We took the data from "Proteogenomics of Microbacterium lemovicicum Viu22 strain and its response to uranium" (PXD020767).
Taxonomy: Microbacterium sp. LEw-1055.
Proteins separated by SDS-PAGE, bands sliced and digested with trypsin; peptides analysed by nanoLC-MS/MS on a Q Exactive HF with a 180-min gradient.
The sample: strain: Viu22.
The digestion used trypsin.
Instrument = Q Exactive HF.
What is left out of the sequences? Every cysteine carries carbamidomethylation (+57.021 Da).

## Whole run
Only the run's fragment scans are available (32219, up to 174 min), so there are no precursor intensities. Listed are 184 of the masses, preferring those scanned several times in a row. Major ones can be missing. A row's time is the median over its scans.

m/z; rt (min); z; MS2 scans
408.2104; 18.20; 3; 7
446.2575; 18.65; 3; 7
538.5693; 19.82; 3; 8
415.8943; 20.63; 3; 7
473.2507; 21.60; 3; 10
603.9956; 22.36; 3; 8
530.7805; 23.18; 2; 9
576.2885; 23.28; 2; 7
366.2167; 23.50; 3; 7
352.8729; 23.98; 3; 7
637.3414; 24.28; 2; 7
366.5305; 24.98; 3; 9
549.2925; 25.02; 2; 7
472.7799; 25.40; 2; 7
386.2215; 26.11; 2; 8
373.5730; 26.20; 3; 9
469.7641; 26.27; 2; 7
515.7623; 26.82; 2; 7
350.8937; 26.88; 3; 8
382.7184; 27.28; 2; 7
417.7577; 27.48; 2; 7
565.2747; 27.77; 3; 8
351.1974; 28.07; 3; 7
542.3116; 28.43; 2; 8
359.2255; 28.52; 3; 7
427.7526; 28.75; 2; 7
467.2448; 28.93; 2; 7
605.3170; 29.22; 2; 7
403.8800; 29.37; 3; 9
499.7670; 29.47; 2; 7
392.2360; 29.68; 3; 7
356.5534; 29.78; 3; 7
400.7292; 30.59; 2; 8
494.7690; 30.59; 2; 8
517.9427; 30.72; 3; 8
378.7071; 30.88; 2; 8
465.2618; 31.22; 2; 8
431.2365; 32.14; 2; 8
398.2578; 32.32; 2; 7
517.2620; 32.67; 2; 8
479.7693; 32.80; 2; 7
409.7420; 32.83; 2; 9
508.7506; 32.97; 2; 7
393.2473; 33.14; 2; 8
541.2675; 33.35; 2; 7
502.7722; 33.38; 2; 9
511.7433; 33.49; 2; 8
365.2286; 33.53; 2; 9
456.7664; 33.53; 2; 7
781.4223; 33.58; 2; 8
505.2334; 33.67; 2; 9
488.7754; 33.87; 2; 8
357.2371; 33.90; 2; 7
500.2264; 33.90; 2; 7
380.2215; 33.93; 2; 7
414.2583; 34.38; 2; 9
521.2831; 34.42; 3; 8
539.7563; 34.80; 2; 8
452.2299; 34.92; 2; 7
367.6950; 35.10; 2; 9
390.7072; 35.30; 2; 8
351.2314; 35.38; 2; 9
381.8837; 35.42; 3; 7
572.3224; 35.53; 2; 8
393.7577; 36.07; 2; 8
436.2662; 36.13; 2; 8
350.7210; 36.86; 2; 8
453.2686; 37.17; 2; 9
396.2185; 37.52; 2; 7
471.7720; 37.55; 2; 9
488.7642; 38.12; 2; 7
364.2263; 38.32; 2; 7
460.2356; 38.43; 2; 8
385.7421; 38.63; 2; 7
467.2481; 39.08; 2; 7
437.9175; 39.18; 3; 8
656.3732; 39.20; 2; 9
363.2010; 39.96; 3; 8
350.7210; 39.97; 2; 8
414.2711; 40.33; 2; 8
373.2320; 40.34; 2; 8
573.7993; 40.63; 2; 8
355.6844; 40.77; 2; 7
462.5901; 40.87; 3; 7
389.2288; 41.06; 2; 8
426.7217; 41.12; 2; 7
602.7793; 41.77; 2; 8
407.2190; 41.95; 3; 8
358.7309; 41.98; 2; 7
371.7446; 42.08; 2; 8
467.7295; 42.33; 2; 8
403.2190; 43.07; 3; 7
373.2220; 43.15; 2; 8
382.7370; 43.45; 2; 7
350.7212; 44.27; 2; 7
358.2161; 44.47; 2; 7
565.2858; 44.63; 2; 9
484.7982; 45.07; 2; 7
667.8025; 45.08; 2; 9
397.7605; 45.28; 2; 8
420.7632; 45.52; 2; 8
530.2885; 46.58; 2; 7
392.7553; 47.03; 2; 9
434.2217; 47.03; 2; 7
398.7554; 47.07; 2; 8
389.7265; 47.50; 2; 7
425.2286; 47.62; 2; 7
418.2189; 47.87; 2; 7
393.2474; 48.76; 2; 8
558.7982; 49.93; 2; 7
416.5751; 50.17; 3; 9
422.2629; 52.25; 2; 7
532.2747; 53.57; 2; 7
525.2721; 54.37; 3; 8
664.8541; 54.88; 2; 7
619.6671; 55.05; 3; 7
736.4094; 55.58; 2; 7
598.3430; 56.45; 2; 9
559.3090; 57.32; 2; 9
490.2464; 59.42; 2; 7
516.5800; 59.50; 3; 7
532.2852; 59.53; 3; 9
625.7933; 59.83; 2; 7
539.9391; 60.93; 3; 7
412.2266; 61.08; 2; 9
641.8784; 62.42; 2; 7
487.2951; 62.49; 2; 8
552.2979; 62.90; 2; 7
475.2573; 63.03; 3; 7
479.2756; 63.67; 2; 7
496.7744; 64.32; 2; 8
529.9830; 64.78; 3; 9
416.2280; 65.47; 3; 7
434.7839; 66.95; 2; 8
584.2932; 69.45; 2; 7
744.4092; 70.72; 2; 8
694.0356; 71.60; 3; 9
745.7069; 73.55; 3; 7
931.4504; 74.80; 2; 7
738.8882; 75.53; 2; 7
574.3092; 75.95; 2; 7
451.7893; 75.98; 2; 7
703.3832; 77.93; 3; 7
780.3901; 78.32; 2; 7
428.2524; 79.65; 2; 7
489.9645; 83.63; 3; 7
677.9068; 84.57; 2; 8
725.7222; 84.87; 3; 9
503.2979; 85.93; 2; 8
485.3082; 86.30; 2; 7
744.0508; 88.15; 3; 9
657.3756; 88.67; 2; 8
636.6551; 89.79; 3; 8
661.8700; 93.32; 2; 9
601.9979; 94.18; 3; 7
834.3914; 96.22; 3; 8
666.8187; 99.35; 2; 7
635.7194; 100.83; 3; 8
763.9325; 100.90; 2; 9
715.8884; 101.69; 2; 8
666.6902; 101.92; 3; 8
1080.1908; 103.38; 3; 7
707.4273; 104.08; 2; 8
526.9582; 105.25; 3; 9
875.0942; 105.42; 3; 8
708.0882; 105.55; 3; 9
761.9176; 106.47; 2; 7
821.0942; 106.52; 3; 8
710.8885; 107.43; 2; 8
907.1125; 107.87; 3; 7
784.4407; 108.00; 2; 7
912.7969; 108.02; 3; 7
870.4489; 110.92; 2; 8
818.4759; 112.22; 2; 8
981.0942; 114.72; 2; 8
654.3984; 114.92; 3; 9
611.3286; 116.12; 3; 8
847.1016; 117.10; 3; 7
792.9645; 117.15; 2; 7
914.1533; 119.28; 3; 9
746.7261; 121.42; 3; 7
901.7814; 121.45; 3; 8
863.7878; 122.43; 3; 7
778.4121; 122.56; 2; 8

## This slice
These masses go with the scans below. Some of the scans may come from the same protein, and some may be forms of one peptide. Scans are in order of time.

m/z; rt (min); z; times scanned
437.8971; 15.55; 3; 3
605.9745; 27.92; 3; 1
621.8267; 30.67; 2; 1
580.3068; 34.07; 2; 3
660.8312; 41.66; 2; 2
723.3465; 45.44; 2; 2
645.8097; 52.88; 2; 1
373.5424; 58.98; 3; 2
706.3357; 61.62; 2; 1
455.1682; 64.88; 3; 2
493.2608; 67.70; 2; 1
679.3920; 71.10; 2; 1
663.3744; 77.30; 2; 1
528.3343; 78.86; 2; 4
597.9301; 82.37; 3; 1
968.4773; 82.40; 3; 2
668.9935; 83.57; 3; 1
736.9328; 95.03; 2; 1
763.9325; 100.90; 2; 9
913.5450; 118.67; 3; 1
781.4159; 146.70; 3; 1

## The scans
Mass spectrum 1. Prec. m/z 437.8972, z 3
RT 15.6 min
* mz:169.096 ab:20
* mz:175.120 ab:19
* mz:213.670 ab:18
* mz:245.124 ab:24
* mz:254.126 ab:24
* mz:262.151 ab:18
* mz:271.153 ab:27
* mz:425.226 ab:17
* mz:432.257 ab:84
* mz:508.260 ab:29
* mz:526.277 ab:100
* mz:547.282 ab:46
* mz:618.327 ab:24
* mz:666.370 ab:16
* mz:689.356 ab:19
Possible peptides:
- NRPGTPAADAVSR (prob. 99%)
Marked peaks: 175.12 is y1 +R; 262.15 is y2 +S; 432.26 is y4 +AV; 547.28 is y5 +D; 618.33 is y6 +A; 689.36 is y7 +A; 271.15 is b2 +NR; 425.23 is b4 +PG; 526.28 is b5 +T; 245.12 is y2-NH3; 254.13 is b2-NH3; 508.26 is b5-H2O; 169.10 is int. PA

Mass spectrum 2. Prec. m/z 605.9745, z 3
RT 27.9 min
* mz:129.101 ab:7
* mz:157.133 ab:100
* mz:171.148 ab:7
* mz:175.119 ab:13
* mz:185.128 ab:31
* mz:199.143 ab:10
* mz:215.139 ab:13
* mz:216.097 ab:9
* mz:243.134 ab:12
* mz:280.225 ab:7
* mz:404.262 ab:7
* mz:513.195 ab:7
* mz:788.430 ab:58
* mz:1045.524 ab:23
Possible peptides:
- AIIEESQGAEPGTETRK (prob. 90%)
Marked peaks: 404.26 is y3 +TRK; 788.43 is y7; 1045.52 is y10 +GAE; 185.13 is b2 +AI; 129.10 is y1-H2O; 157.13 is a2; 215.14 is int. IE-CO; 216.10 is int. SQ; 243.13 is int. IE

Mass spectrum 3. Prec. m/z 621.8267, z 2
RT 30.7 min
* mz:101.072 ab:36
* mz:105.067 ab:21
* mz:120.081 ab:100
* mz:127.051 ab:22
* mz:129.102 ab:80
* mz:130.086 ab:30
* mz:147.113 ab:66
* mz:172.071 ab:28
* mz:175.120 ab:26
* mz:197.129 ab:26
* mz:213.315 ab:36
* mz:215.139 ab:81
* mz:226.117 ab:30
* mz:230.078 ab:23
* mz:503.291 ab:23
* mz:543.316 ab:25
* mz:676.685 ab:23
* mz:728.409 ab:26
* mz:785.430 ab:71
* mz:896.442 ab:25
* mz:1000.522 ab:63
Possible peptides:
- EISQGPQAGSLR (prob. 90%)
Marked peaks: 175.12 is y1 +R; 503.29 is y5; 728.41 is y7 +PQ; 785.43 is y8 +G; 1000.52 is y10 +SQ; 215.14 is a2; 101.07 is immonium Q

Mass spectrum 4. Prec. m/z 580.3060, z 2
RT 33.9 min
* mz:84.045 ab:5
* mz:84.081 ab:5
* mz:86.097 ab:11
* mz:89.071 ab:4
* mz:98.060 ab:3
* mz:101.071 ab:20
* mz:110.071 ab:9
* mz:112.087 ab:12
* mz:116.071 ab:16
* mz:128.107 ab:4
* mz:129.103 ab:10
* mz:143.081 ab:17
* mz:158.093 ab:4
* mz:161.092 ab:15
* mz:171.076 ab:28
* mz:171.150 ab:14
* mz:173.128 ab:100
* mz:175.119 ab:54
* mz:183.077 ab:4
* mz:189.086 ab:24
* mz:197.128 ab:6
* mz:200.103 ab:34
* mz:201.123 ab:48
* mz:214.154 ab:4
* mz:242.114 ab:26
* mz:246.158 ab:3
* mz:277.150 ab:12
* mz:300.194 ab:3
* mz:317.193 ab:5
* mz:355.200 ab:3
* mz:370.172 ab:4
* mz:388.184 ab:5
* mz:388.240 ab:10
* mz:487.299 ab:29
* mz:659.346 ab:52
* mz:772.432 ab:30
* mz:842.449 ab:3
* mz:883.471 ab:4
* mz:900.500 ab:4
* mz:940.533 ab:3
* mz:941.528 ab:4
Possible peptides:
- STAQIGDAVAAR (prob. 99%)
Marked peaks: 175.12 is y1 +R; 246.16 is y2 +A; 317.19 is y3 +A; 487.30 is y5 +AV; 659.35 is y7 +GD; 772.43 is y8 +I; 900.50 is y9 +Q; 189.09 is b2 +ST; 388.18 is b4 +AQ; 158.09 is y1-NH3; 883.47 is y9-NH3; 171.08 is b2-H2O; 242.11 is b3-H2O; 370.17 is b4-H2O; 161.09 is a2; 143.08 is int. AA; 200.10 is int. AQ; 84.05 is immonium Q-NH3; 86.10 is immonium L/I; 101.07 is immonium Q; 112.09 is immonium R-NH3

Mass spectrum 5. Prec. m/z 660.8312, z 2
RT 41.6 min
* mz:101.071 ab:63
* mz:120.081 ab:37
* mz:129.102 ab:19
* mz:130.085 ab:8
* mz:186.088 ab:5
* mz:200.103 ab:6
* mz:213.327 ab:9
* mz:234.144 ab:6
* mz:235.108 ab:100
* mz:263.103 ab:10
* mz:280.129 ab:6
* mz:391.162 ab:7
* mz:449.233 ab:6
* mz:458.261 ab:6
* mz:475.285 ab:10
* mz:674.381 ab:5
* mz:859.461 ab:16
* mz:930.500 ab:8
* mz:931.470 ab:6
Possible peptides:
- DFQAANAQQLSK (prob. 99%)
Marked peaks: 234.14 is y2 +SK; 475.29 is y4 +QL; 674.38 is y6 +AQ; 859.46 is y8 +AN; 930.50 is y9 +A; 263.10 is b2 +DF; 391.16 is b3 +Q; 129.10 is y1-H2O; 130.09 is y1-NH3; 458.26 is y4-NH3; 235.11 is a2; 186.09 is int. AN; 200.10 is int. QA; 101.07 is immonium Q; 120.08 is immonium F

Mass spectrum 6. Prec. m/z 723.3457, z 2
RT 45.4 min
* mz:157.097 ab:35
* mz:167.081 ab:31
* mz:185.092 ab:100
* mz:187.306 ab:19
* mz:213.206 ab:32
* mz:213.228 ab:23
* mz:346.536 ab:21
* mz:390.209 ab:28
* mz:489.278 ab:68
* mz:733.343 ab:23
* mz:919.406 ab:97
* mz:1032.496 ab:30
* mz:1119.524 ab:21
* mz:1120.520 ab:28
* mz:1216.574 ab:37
Possible peptides:
- GATPSIDAEDVGSAR (prob. 99%)
Marked peaks: 390.21 is y4; 489.28 is y5 +V; 733.34 is y7 +ED; 919.41 is y9 +DA; 1032.50 is y10 +I; 1119.52 is y11 +S; 1216.57 is y12 +P; 157.10 is int. VG; 167.08 is int. PS-H2O; 185.09 is int. PS; 1120.52 is y11 iso1

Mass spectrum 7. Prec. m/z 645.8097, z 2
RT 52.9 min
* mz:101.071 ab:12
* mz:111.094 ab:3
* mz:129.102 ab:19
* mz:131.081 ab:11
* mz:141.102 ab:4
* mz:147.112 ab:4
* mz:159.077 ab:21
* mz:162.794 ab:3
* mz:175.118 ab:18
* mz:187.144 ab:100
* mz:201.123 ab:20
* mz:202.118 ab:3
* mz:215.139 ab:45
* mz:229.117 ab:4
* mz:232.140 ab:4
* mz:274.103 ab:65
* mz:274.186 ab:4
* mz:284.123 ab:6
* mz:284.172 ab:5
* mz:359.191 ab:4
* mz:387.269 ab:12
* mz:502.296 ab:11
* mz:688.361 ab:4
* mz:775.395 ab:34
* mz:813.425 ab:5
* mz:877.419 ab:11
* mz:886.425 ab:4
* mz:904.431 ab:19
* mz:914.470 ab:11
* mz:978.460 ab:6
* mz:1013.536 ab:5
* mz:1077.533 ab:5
Possible peptides:
- TGDLESADDIVR (prob. 99%)
Marked peaks: 175.12 is y1 +R; 274.19 is y2 +V; 387.27 is y3 +I; 502.30 is y4 +D; 688.36 is y6 +AD; 775.40 is y7 +S; 904.43 is y8 +E; 159.08 is b2 +TG; 274.10 is b3 +D; 886.43 is y8-H2O; 131.08 is a2; 201.12 is int. DL-CO; 229.12 is int. DL

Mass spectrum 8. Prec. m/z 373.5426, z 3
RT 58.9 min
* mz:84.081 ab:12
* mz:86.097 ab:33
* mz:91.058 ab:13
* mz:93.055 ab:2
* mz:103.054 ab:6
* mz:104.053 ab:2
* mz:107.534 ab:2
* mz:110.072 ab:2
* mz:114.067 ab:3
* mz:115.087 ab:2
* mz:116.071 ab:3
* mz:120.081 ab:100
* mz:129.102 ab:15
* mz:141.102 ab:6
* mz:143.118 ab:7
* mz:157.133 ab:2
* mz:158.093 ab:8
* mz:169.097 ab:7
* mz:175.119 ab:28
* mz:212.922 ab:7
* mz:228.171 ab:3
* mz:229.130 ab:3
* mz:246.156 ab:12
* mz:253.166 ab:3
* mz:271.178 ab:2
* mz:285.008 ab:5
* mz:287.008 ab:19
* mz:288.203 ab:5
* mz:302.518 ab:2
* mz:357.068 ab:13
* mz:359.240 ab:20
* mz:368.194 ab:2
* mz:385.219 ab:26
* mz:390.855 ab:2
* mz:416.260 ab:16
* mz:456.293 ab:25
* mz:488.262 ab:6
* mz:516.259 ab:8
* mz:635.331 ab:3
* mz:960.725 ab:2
Possible peptides:
- LRDMFPAIR (prob. 99%)
Marked peaks: 175.12 is y1 +R; 288.20 is y2 +I; 359.24 is y3 +A; 456.29 is y4 +P; 385.22 is b3 +LRD; 516.26 is b4 +M; 158.09 is y1-NH3; 271.18 is y2-NH3; 253.17 is b2-NH3; 368.19 is b3-NH3; 488.26 is a4; 141.10 is int. PA-CO; 169.10 is int. PA; 86.10 is immonium L/I; 104.05 is immonium M; 120.08 is immonium F

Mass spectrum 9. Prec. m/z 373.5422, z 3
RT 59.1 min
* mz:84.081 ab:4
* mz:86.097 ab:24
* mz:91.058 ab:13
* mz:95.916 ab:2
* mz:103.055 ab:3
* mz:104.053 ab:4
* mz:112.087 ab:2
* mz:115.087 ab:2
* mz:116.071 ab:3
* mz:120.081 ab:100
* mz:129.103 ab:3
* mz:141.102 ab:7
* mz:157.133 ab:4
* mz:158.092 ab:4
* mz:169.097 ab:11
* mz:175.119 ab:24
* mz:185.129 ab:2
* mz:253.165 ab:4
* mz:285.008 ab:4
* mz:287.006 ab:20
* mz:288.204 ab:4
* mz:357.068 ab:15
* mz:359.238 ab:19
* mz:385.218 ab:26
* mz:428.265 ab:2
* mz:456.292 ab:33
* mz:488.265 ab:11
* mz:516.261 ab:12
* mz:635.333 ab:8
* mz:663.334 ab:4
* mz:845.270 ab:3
Same precursor as scan 8 and at about the same time. The peaks in common include that scan's b3, b4, y1, y2, y3 and y4.
Possible peptides:
- LRDMFPAIR (prob. 99%)
Marked peaks: 175.12 is y1 +R; 288.20 is y2 +I; 359.24 is y3 +A; 456.29 is y4 +P; 385.22 is b3 +LRD; 516.26 is b4 +M; 663.33 is b5 +F; 158.09 is y1-NH3; 253.17 is b2-NH3; 488.27 is a4; 635.33 is a5; 141.10 is int. PA-CO; 157.13 is int. AI-CO; 169.10 is int. PA; 185.13 is int. AI; 86.10 is immonium L/I; 104.05 is immonium M; 112.09 is immonium R-NH3; 120.08 is immonium F

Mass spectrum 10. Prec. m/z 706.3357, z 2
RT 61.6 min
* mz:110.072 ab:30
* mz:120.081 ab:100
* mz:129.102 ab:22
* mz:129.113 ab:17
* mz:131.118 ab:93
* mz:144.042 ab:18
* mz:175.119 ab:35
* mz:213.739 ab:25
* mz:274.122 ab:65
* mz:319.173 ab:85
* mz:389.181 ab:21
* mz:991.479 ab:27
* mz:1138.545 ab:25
Possible peptides:
- LCFATLQSGDGSR (prob. 90%)
Marked peaks: 175.12 is y1 +R; 319.17 is y3 +GS; 991.48 is y10; 1138.55 is y11 +F; 274.12 is b2 +LC; 120.08 is immonium F; 129.11 is immonium R

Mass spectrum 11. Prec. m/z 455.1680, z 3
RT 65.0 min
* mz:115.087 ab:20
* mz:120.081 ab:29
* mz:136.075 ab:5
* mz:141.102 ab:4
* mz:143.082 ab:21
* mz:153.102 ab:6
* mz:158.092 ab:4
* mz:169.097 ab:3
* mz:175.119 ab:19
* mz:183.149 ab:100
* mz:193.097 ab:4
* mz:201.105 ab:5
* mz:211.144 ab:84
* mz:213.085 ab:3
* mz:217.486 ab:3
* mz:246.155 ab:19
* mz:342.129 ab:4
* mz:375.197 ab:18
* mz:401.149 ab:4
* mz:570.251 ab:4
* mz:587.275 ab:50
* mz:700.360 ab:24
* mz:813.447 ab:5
Possible peptides: no confident match

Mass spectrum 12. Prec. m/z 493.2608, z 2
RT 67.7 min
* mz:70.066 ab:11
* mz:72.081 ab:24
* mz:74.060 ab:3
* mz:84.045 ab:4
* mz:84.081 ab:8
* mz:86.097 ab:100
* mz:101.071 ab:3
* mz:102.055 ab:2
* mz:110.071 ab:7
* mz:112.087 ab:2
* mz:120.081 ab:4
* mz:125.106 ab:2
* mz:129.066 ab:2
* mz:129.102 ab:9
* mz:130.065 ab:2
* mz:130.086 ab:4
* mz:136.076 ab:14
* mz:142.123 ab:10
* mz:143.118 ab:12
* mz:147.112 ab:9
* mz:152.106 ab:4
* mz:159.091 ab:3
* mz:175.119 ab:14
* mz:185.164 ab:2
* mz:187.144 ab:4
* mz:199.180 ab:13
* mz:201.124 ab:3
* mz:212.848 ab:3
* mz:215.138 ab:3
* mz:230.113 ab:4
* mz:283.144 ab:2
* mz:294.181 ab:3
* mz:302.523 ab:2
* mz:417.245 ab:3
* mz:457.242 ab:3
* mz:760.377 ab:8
Possible peptides:
- LTQWYFK (prob. 90%)
Marked peaks: 147.11 is y1 +K; 294.18 is y2 +F; 457.24 is y3 +Y; 215.14 is b2 +LT; 129.10 is y1-H2O; 130.09 is y1-NH3; 187.14 is a2; 230.11 is int. TQ; 74.06 is immonium T; 84.05 is immonium Q-NH3; 84.08 is immonium K-NH3; 86.10 is immonium L/I; 101.07 is immonium Q; 120.08 is immonium F; 136.08 is immonium Y; 159.09 is immonium W

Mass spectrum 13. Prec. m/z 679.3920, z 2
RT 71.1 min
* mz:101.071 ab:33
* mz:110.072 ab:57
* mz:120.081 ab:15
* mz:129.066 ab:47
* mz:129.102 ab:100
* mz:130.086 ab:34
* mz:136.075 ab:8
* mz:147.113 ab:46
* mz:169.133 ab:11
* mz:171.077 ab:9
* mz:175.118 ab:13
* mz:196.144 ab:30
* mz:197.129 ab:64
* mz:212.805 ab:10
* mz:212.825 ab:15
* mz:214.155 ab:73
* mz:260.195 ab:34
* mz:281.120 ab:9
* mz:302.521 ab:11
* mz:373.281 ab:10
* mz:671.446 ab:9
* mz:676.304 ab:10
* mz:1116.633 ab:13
Possible peptides:
- QISTQEGLQLLK (prob. 85%)
Marked peaks: 147.11 is y1 +K; 260.20 is y2 +L; 373.28 is y3 +L; 671.45 is y6 +GLQ; 1116.63 is y10; 129.10 is y1-H2O; 130.09 is y1-NH3; 101.07 is a1; 214.16 is a2

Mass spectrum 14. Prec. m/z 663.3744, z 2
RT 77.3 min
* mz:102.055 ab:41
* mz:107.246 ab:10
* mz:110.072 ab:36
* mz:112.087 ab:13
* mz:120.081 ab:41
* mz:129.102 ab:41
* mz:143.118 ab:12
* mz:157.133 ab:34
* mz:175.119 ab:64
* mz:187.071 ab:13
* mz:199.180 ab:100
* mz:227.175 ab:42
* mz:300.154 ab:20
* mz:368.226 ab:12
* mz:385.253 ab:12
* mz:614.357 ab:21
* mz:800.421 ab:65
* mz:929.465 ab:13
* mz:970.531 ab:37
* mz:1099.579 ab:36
Possible peptides:
- LLEGLGEAASPLR (prob. 99%)
Marked peaks: 175.12 is y1 +R; 385.25 is y3 +PL; 614.36 is y6 +AAS; 800.42 is y8 +GE; 970.53 is y10 +GL; 1099.58 is y11 +E; 227.18 is b2 +LL; 368.23 is y3-NH3; 199.18 is a2; 187.07 is int. EG; 300.15 is int. LEG; 102.06 is immonium E; 112.09 is immonium R-NH3

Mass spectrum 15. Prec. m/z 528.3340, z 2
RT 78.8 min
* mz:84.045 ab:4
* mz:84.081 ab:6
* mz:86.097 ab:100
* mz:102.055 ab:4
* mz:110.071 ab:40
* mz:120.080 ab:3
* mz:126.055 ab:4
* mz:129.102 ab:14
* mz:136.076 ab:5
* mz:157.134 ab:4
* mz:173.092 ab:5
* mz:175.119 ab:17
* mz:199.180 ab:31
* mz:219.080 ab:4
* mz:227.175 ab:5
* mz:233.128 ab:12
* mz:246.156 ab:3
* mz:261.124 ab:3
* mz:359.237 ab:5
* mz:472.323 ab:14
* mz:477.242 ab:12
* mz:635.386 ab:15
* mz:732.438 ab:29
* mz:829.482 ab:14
Possible peptides:
- IIPPYLLAR (prob. 99%)
Marked peaks: 175.12 is y1 +R; 246.16 is y2 +A; 359.24 is y3 +L; 472.32 is y4 +L; 635.39 is y5 +Y; 732.44 is y6 +P; 227.18 is b2 +II; 199.18 is a2; 233.13 is int. PY-CO; 261.12 is int. PY; 86.10 is immonium L/I; 136.08 is immonium Y

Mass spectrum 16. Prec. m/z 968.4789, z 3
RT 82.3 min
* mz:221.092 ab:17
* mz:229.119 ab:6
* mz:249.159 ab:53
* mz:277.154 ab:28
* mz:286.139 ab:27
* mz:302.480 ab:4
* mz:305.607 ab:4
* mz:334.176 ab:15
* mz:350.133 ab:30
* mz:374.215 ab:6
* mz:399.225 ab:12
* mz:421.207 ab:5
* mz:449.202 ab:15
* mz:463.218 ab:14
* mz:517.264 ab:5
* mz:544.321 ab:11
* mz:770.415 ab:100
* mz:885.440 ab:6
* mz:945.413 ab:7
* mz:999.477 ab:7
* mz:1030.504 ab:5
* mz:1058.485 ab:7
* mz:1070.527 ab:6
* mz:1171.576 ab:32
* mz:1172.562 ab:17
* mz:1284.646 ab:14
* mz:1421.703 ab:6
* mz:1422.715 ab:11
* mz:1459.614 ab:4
Possible peptides:
- IYGEVLGGGVTADSYHITANDPEGLGAAR (prob. 90%)
Marked peaks: 374.22 is y4; 544.32 is y6 +GL; 770.42 is y8 +PE; 885.44 is y9 +D; 999.48 is y10 +N; 1070.53 is y11 +A; 1171.58 is y12 +T; 1284.65 is y13 +I; 1421.70 is y14 +H; 277.15 is b2 +IY; 334.18 is b3 +G; 463.22 is b4 +E; 1058.49 is b21-H2O²⁺; 249.16 is a2; 221.09 is int. YG; 229.12 is int. EV; 286.14 is int. GEV; 350.13 is int. YGE; 399.23 is int. GEVL; 449.20 is int. YGEV

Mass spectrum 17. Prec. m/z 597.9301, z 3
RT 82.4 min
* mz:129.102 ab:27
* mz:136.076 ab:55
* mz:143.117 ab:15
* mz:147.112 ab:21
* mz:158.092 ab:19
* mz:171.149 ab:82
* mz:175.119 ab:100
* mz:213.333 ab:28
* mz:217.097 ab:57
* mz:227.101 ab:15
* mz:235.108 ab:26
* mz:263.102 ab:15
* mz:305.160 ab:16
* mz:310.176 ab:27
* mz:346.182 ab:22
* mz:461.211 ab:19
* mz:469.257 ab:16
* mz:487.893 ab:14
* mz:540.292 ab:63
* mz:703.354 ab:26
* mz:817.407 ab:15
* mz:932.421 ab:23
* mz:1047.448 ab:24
Possible peptides: unknown

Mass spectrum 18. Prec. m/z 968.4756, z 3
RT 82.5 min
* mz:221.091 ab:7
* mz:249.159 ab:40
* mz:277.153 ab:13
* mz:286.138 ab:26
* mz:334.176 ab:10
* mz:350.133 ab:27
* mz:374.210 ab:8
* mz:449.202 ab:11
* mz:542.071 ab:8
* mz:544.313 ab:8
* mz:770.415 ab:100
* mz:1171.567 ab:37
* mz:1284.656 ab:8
The same precursor as scan 16 and at about the same time. Shared peaks include that scan's b2, b3, y4, y6, y8, y12 and y13.
Possible peptides:
- IYGEVLGGGVTADSYHITANDPEGLGAAR (prob. 90%)
Marked peaks: 374.21 is y4; 544.31 is y6 +GL; 770.42 is y8 +PE; 1171.57 is y12; 1284.66 is y13 +I; 277.15 is b2 +IY; 334.18 is b3 +G; 249.16 is a2; 221.09 is int. YG; 286.14 is int. GEV; 350.13 is int. YGE; 449.20 is int. YGEV

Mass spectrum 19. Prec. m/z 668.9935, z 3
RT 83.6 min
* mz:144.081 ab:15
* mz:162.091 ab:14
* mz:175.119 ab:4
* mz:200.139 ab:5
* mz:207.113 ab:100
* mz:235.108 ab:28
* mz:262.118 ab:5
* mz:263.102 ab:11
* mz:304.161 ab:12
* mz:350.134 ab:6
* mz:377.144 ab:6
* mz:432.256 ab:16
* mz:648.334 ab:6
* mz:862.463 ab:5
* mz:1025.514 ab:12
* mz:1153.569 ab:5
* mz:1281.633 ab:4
Possible peptides:
- SFDFNLQQYTITDERK (prob. 99%)
Marked peaks: 432.26 is y3 +ERK; 648.33 is y5 +TD; 862.46 is y7 +TI; 1025.51 is y8 +Y; 1153.57 is y9 +Q; 1281.63 is y10 +Q; 235.11 is b2 +SF; 350.13 is b3 +D; 207.11 is a2; 262.12 is int. FN; 263.10 is int. FD; 377.14 is int. DFN

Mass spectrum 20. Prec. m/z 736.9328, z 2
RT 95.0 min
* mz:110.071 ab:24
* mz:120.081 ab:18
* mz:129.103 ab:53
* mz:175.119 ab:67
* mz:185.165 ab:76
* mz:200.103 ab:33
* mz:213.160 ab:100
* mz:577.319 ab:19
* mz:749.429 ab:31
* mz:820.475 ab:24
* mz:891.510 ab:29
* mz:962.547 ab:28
Possible peptides:
- VLVAQAAAGLAAYVR (prob. 90%)
Marked peaks: 175.12 is y1 +R; 749.43 is y7; 820.48 is y8 +A; 891.51 is y9 +A; 962.55 is y10 +A; 213.16 is b2 +VL; 185.17 is a2; 200.10 is int. AQ

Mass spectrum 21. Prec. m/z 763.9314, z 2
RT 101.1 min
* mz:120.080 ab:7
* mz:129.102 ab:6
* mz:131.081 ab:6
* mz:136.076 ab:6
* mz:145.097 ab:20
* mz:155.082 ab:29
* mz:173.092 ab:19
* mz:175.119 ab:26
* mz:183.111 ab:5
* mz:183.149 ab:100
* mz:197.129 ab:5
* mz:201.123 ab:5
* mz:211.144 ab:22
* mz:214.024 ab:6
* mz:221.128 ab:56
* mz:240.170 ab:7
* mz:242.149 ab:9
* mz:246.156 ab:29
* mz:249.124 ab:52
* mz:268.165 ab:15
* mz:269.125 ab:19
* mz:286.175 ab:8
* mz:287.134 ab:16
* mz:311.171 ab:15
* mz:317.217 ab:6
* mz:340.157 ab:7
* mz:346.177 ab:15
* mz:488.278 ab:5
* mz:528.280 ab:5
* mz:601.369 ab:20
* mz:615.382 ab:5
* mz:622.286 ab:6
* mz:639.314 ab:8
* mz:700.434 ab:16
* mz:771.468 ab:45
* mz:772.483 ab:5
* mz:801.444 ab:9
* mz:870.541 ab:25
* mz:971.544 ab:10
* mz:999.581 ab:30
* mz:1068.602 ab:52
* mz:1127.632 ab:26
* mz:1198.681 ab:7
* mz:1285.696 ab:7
Possible peptides:
- AGLSAQEVAVLLEAR (prob. 99%)
Marked peaks: 175.12 is y1 +R; 246.16 is y2 +A; 488.28 is y4 +LE; 601.37 is y5 +L; 700.43 is y6 +V; 771.47 is y7 +A; 870.54 is y8 +V; 999.58 is y9 +E; 1127.63 is y10 +Q; 1198.68 is y11 +A; 1285.70 is y12 +S; 242.15 is b3 +AGL; 528.28 is b6 +SAQ; 311.17 is b4-H2O; 639.31 is b7-H2O; 269.13 is int. SAQ-H2O; 287.13 is int. SAQ
Probable co-eluting peptide: TFPIPGIADNAIGLK/2 at m/z 763.93, with 249.12 is b2; 317.22 is y3; 346.18 is b3; 615.38 is y6; 801.44 is y8; 971.54 is y10; 1068.60 is y11

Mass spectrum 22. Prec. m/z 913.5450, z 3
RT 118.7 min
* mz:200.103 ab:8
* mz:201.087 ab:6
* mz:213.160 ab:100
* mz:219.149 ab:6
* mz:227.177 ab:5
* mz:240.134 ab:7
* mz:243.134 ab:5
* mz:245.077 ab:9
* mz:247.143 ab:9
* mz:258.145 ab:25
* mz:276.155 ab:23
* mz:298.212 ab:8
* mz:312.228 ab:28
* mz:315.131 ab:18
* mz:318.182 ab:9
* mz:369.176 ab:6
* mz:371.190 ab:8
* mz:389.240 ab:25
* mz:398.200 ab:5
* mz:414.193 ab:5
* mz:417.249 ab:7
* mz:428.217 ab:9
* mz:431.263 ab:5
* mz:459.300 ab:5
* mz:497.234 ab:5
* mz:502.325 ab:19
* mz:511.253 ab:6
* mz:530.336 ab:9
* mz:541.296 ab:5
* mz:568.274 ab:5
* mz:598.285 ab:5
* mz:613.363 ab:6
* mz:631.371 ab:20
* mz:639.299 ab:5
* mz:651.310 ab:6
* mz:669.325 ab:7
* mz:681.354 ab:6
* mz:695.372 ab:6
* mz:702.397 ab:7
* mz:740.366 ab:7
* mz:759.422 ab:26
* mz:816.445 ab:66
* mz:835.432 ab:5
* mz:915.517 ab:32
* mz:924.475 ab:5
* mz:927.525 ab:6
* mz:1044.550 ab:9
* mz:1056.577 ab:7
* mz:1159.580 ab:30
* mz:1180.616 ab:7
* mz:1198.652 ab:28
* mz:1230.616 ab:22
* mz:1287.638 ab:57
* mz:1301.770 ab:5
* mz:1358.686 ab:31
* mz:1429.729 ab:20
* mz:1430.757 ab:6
Possible peptides: no confident match
Part of the spectrum fits: VIVFATGPAAEAAIAAGADEVGGAELIEK/3 at m/z 914.15, with 213.16 is b2; 276.16 is y2; 312.23 is b3; 389.24 is y3; 459.30 is b4; 502.33 is y4; 530.34 is b5; 631.37 is y5; 759.42 is y7; 816.45 is y8; 915.52 is y9; 927.53 is b10; 1044.55 is y10; 1056.58 is b11; 1159.58 is y11; 1198.65 is b13; 1230.62 is y12; 1287.64 is y13; 1358.69 is y14

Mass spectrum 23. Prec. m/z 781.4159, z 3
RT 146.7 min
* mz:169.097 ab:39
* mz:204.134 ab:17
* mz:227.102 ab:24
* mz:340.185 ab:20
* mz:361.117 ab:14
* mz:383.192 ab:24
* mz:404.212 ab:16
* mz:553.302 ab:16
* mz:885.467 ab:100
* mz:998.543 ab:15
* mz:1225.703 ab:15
Possible peptides:
- MNDFASIPELILLPAVDVAEGK (prob. 60%)
Marked peaks: 204.13 is y2 +GK; 404.21 is y4 +AE; 885.47 is y9; 998.54 is y10 +L; 361.12 is b3 +MND; 169.10 is int. PA; 227.10 is int. PE; 340.19 is int. IPE; 383.19 is int. PAVD

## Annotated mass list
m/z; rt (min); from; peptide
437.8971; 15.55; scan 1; NRPGTPAADAVSR
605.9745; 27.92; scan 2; AIIEESQGAEPGTETRK
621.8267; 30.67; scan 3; EISQGPQAGSLR
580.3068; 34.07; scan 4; STAQIGDAVAAR
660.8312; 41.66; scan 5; DFQAANAQQLSK
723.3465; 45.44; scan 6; GATPSIDAEDVGSAR
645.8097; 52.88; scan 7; TGDLESADDIVR
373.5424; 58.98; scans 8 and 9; LRDMFPAIR
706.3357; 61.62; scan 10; LCFATLQSGDGSR
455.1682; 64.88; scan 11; unknown
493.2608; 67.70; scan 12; LTQWYFK
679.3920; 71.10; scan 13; QISTQEGLQLLK
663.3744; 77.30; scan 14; LLEGLGEAASPLR
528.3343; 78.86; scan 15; IIPPYLLAR
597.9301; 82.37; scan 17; unknown
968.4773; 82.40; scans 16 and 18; IYGEVLGGGVTADSYHITANDPEGLGAAR
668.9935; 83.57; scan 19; SFDFNLQQYTITDERK
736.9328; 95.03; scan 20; VLVAQAAAGLAAYVR
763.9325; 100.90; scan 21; AGLSAQEVAVLLEAR
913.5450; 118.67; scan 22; unknown
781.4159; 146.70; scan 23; MNDFASIPELILLPAVDVAEGK (uncertain)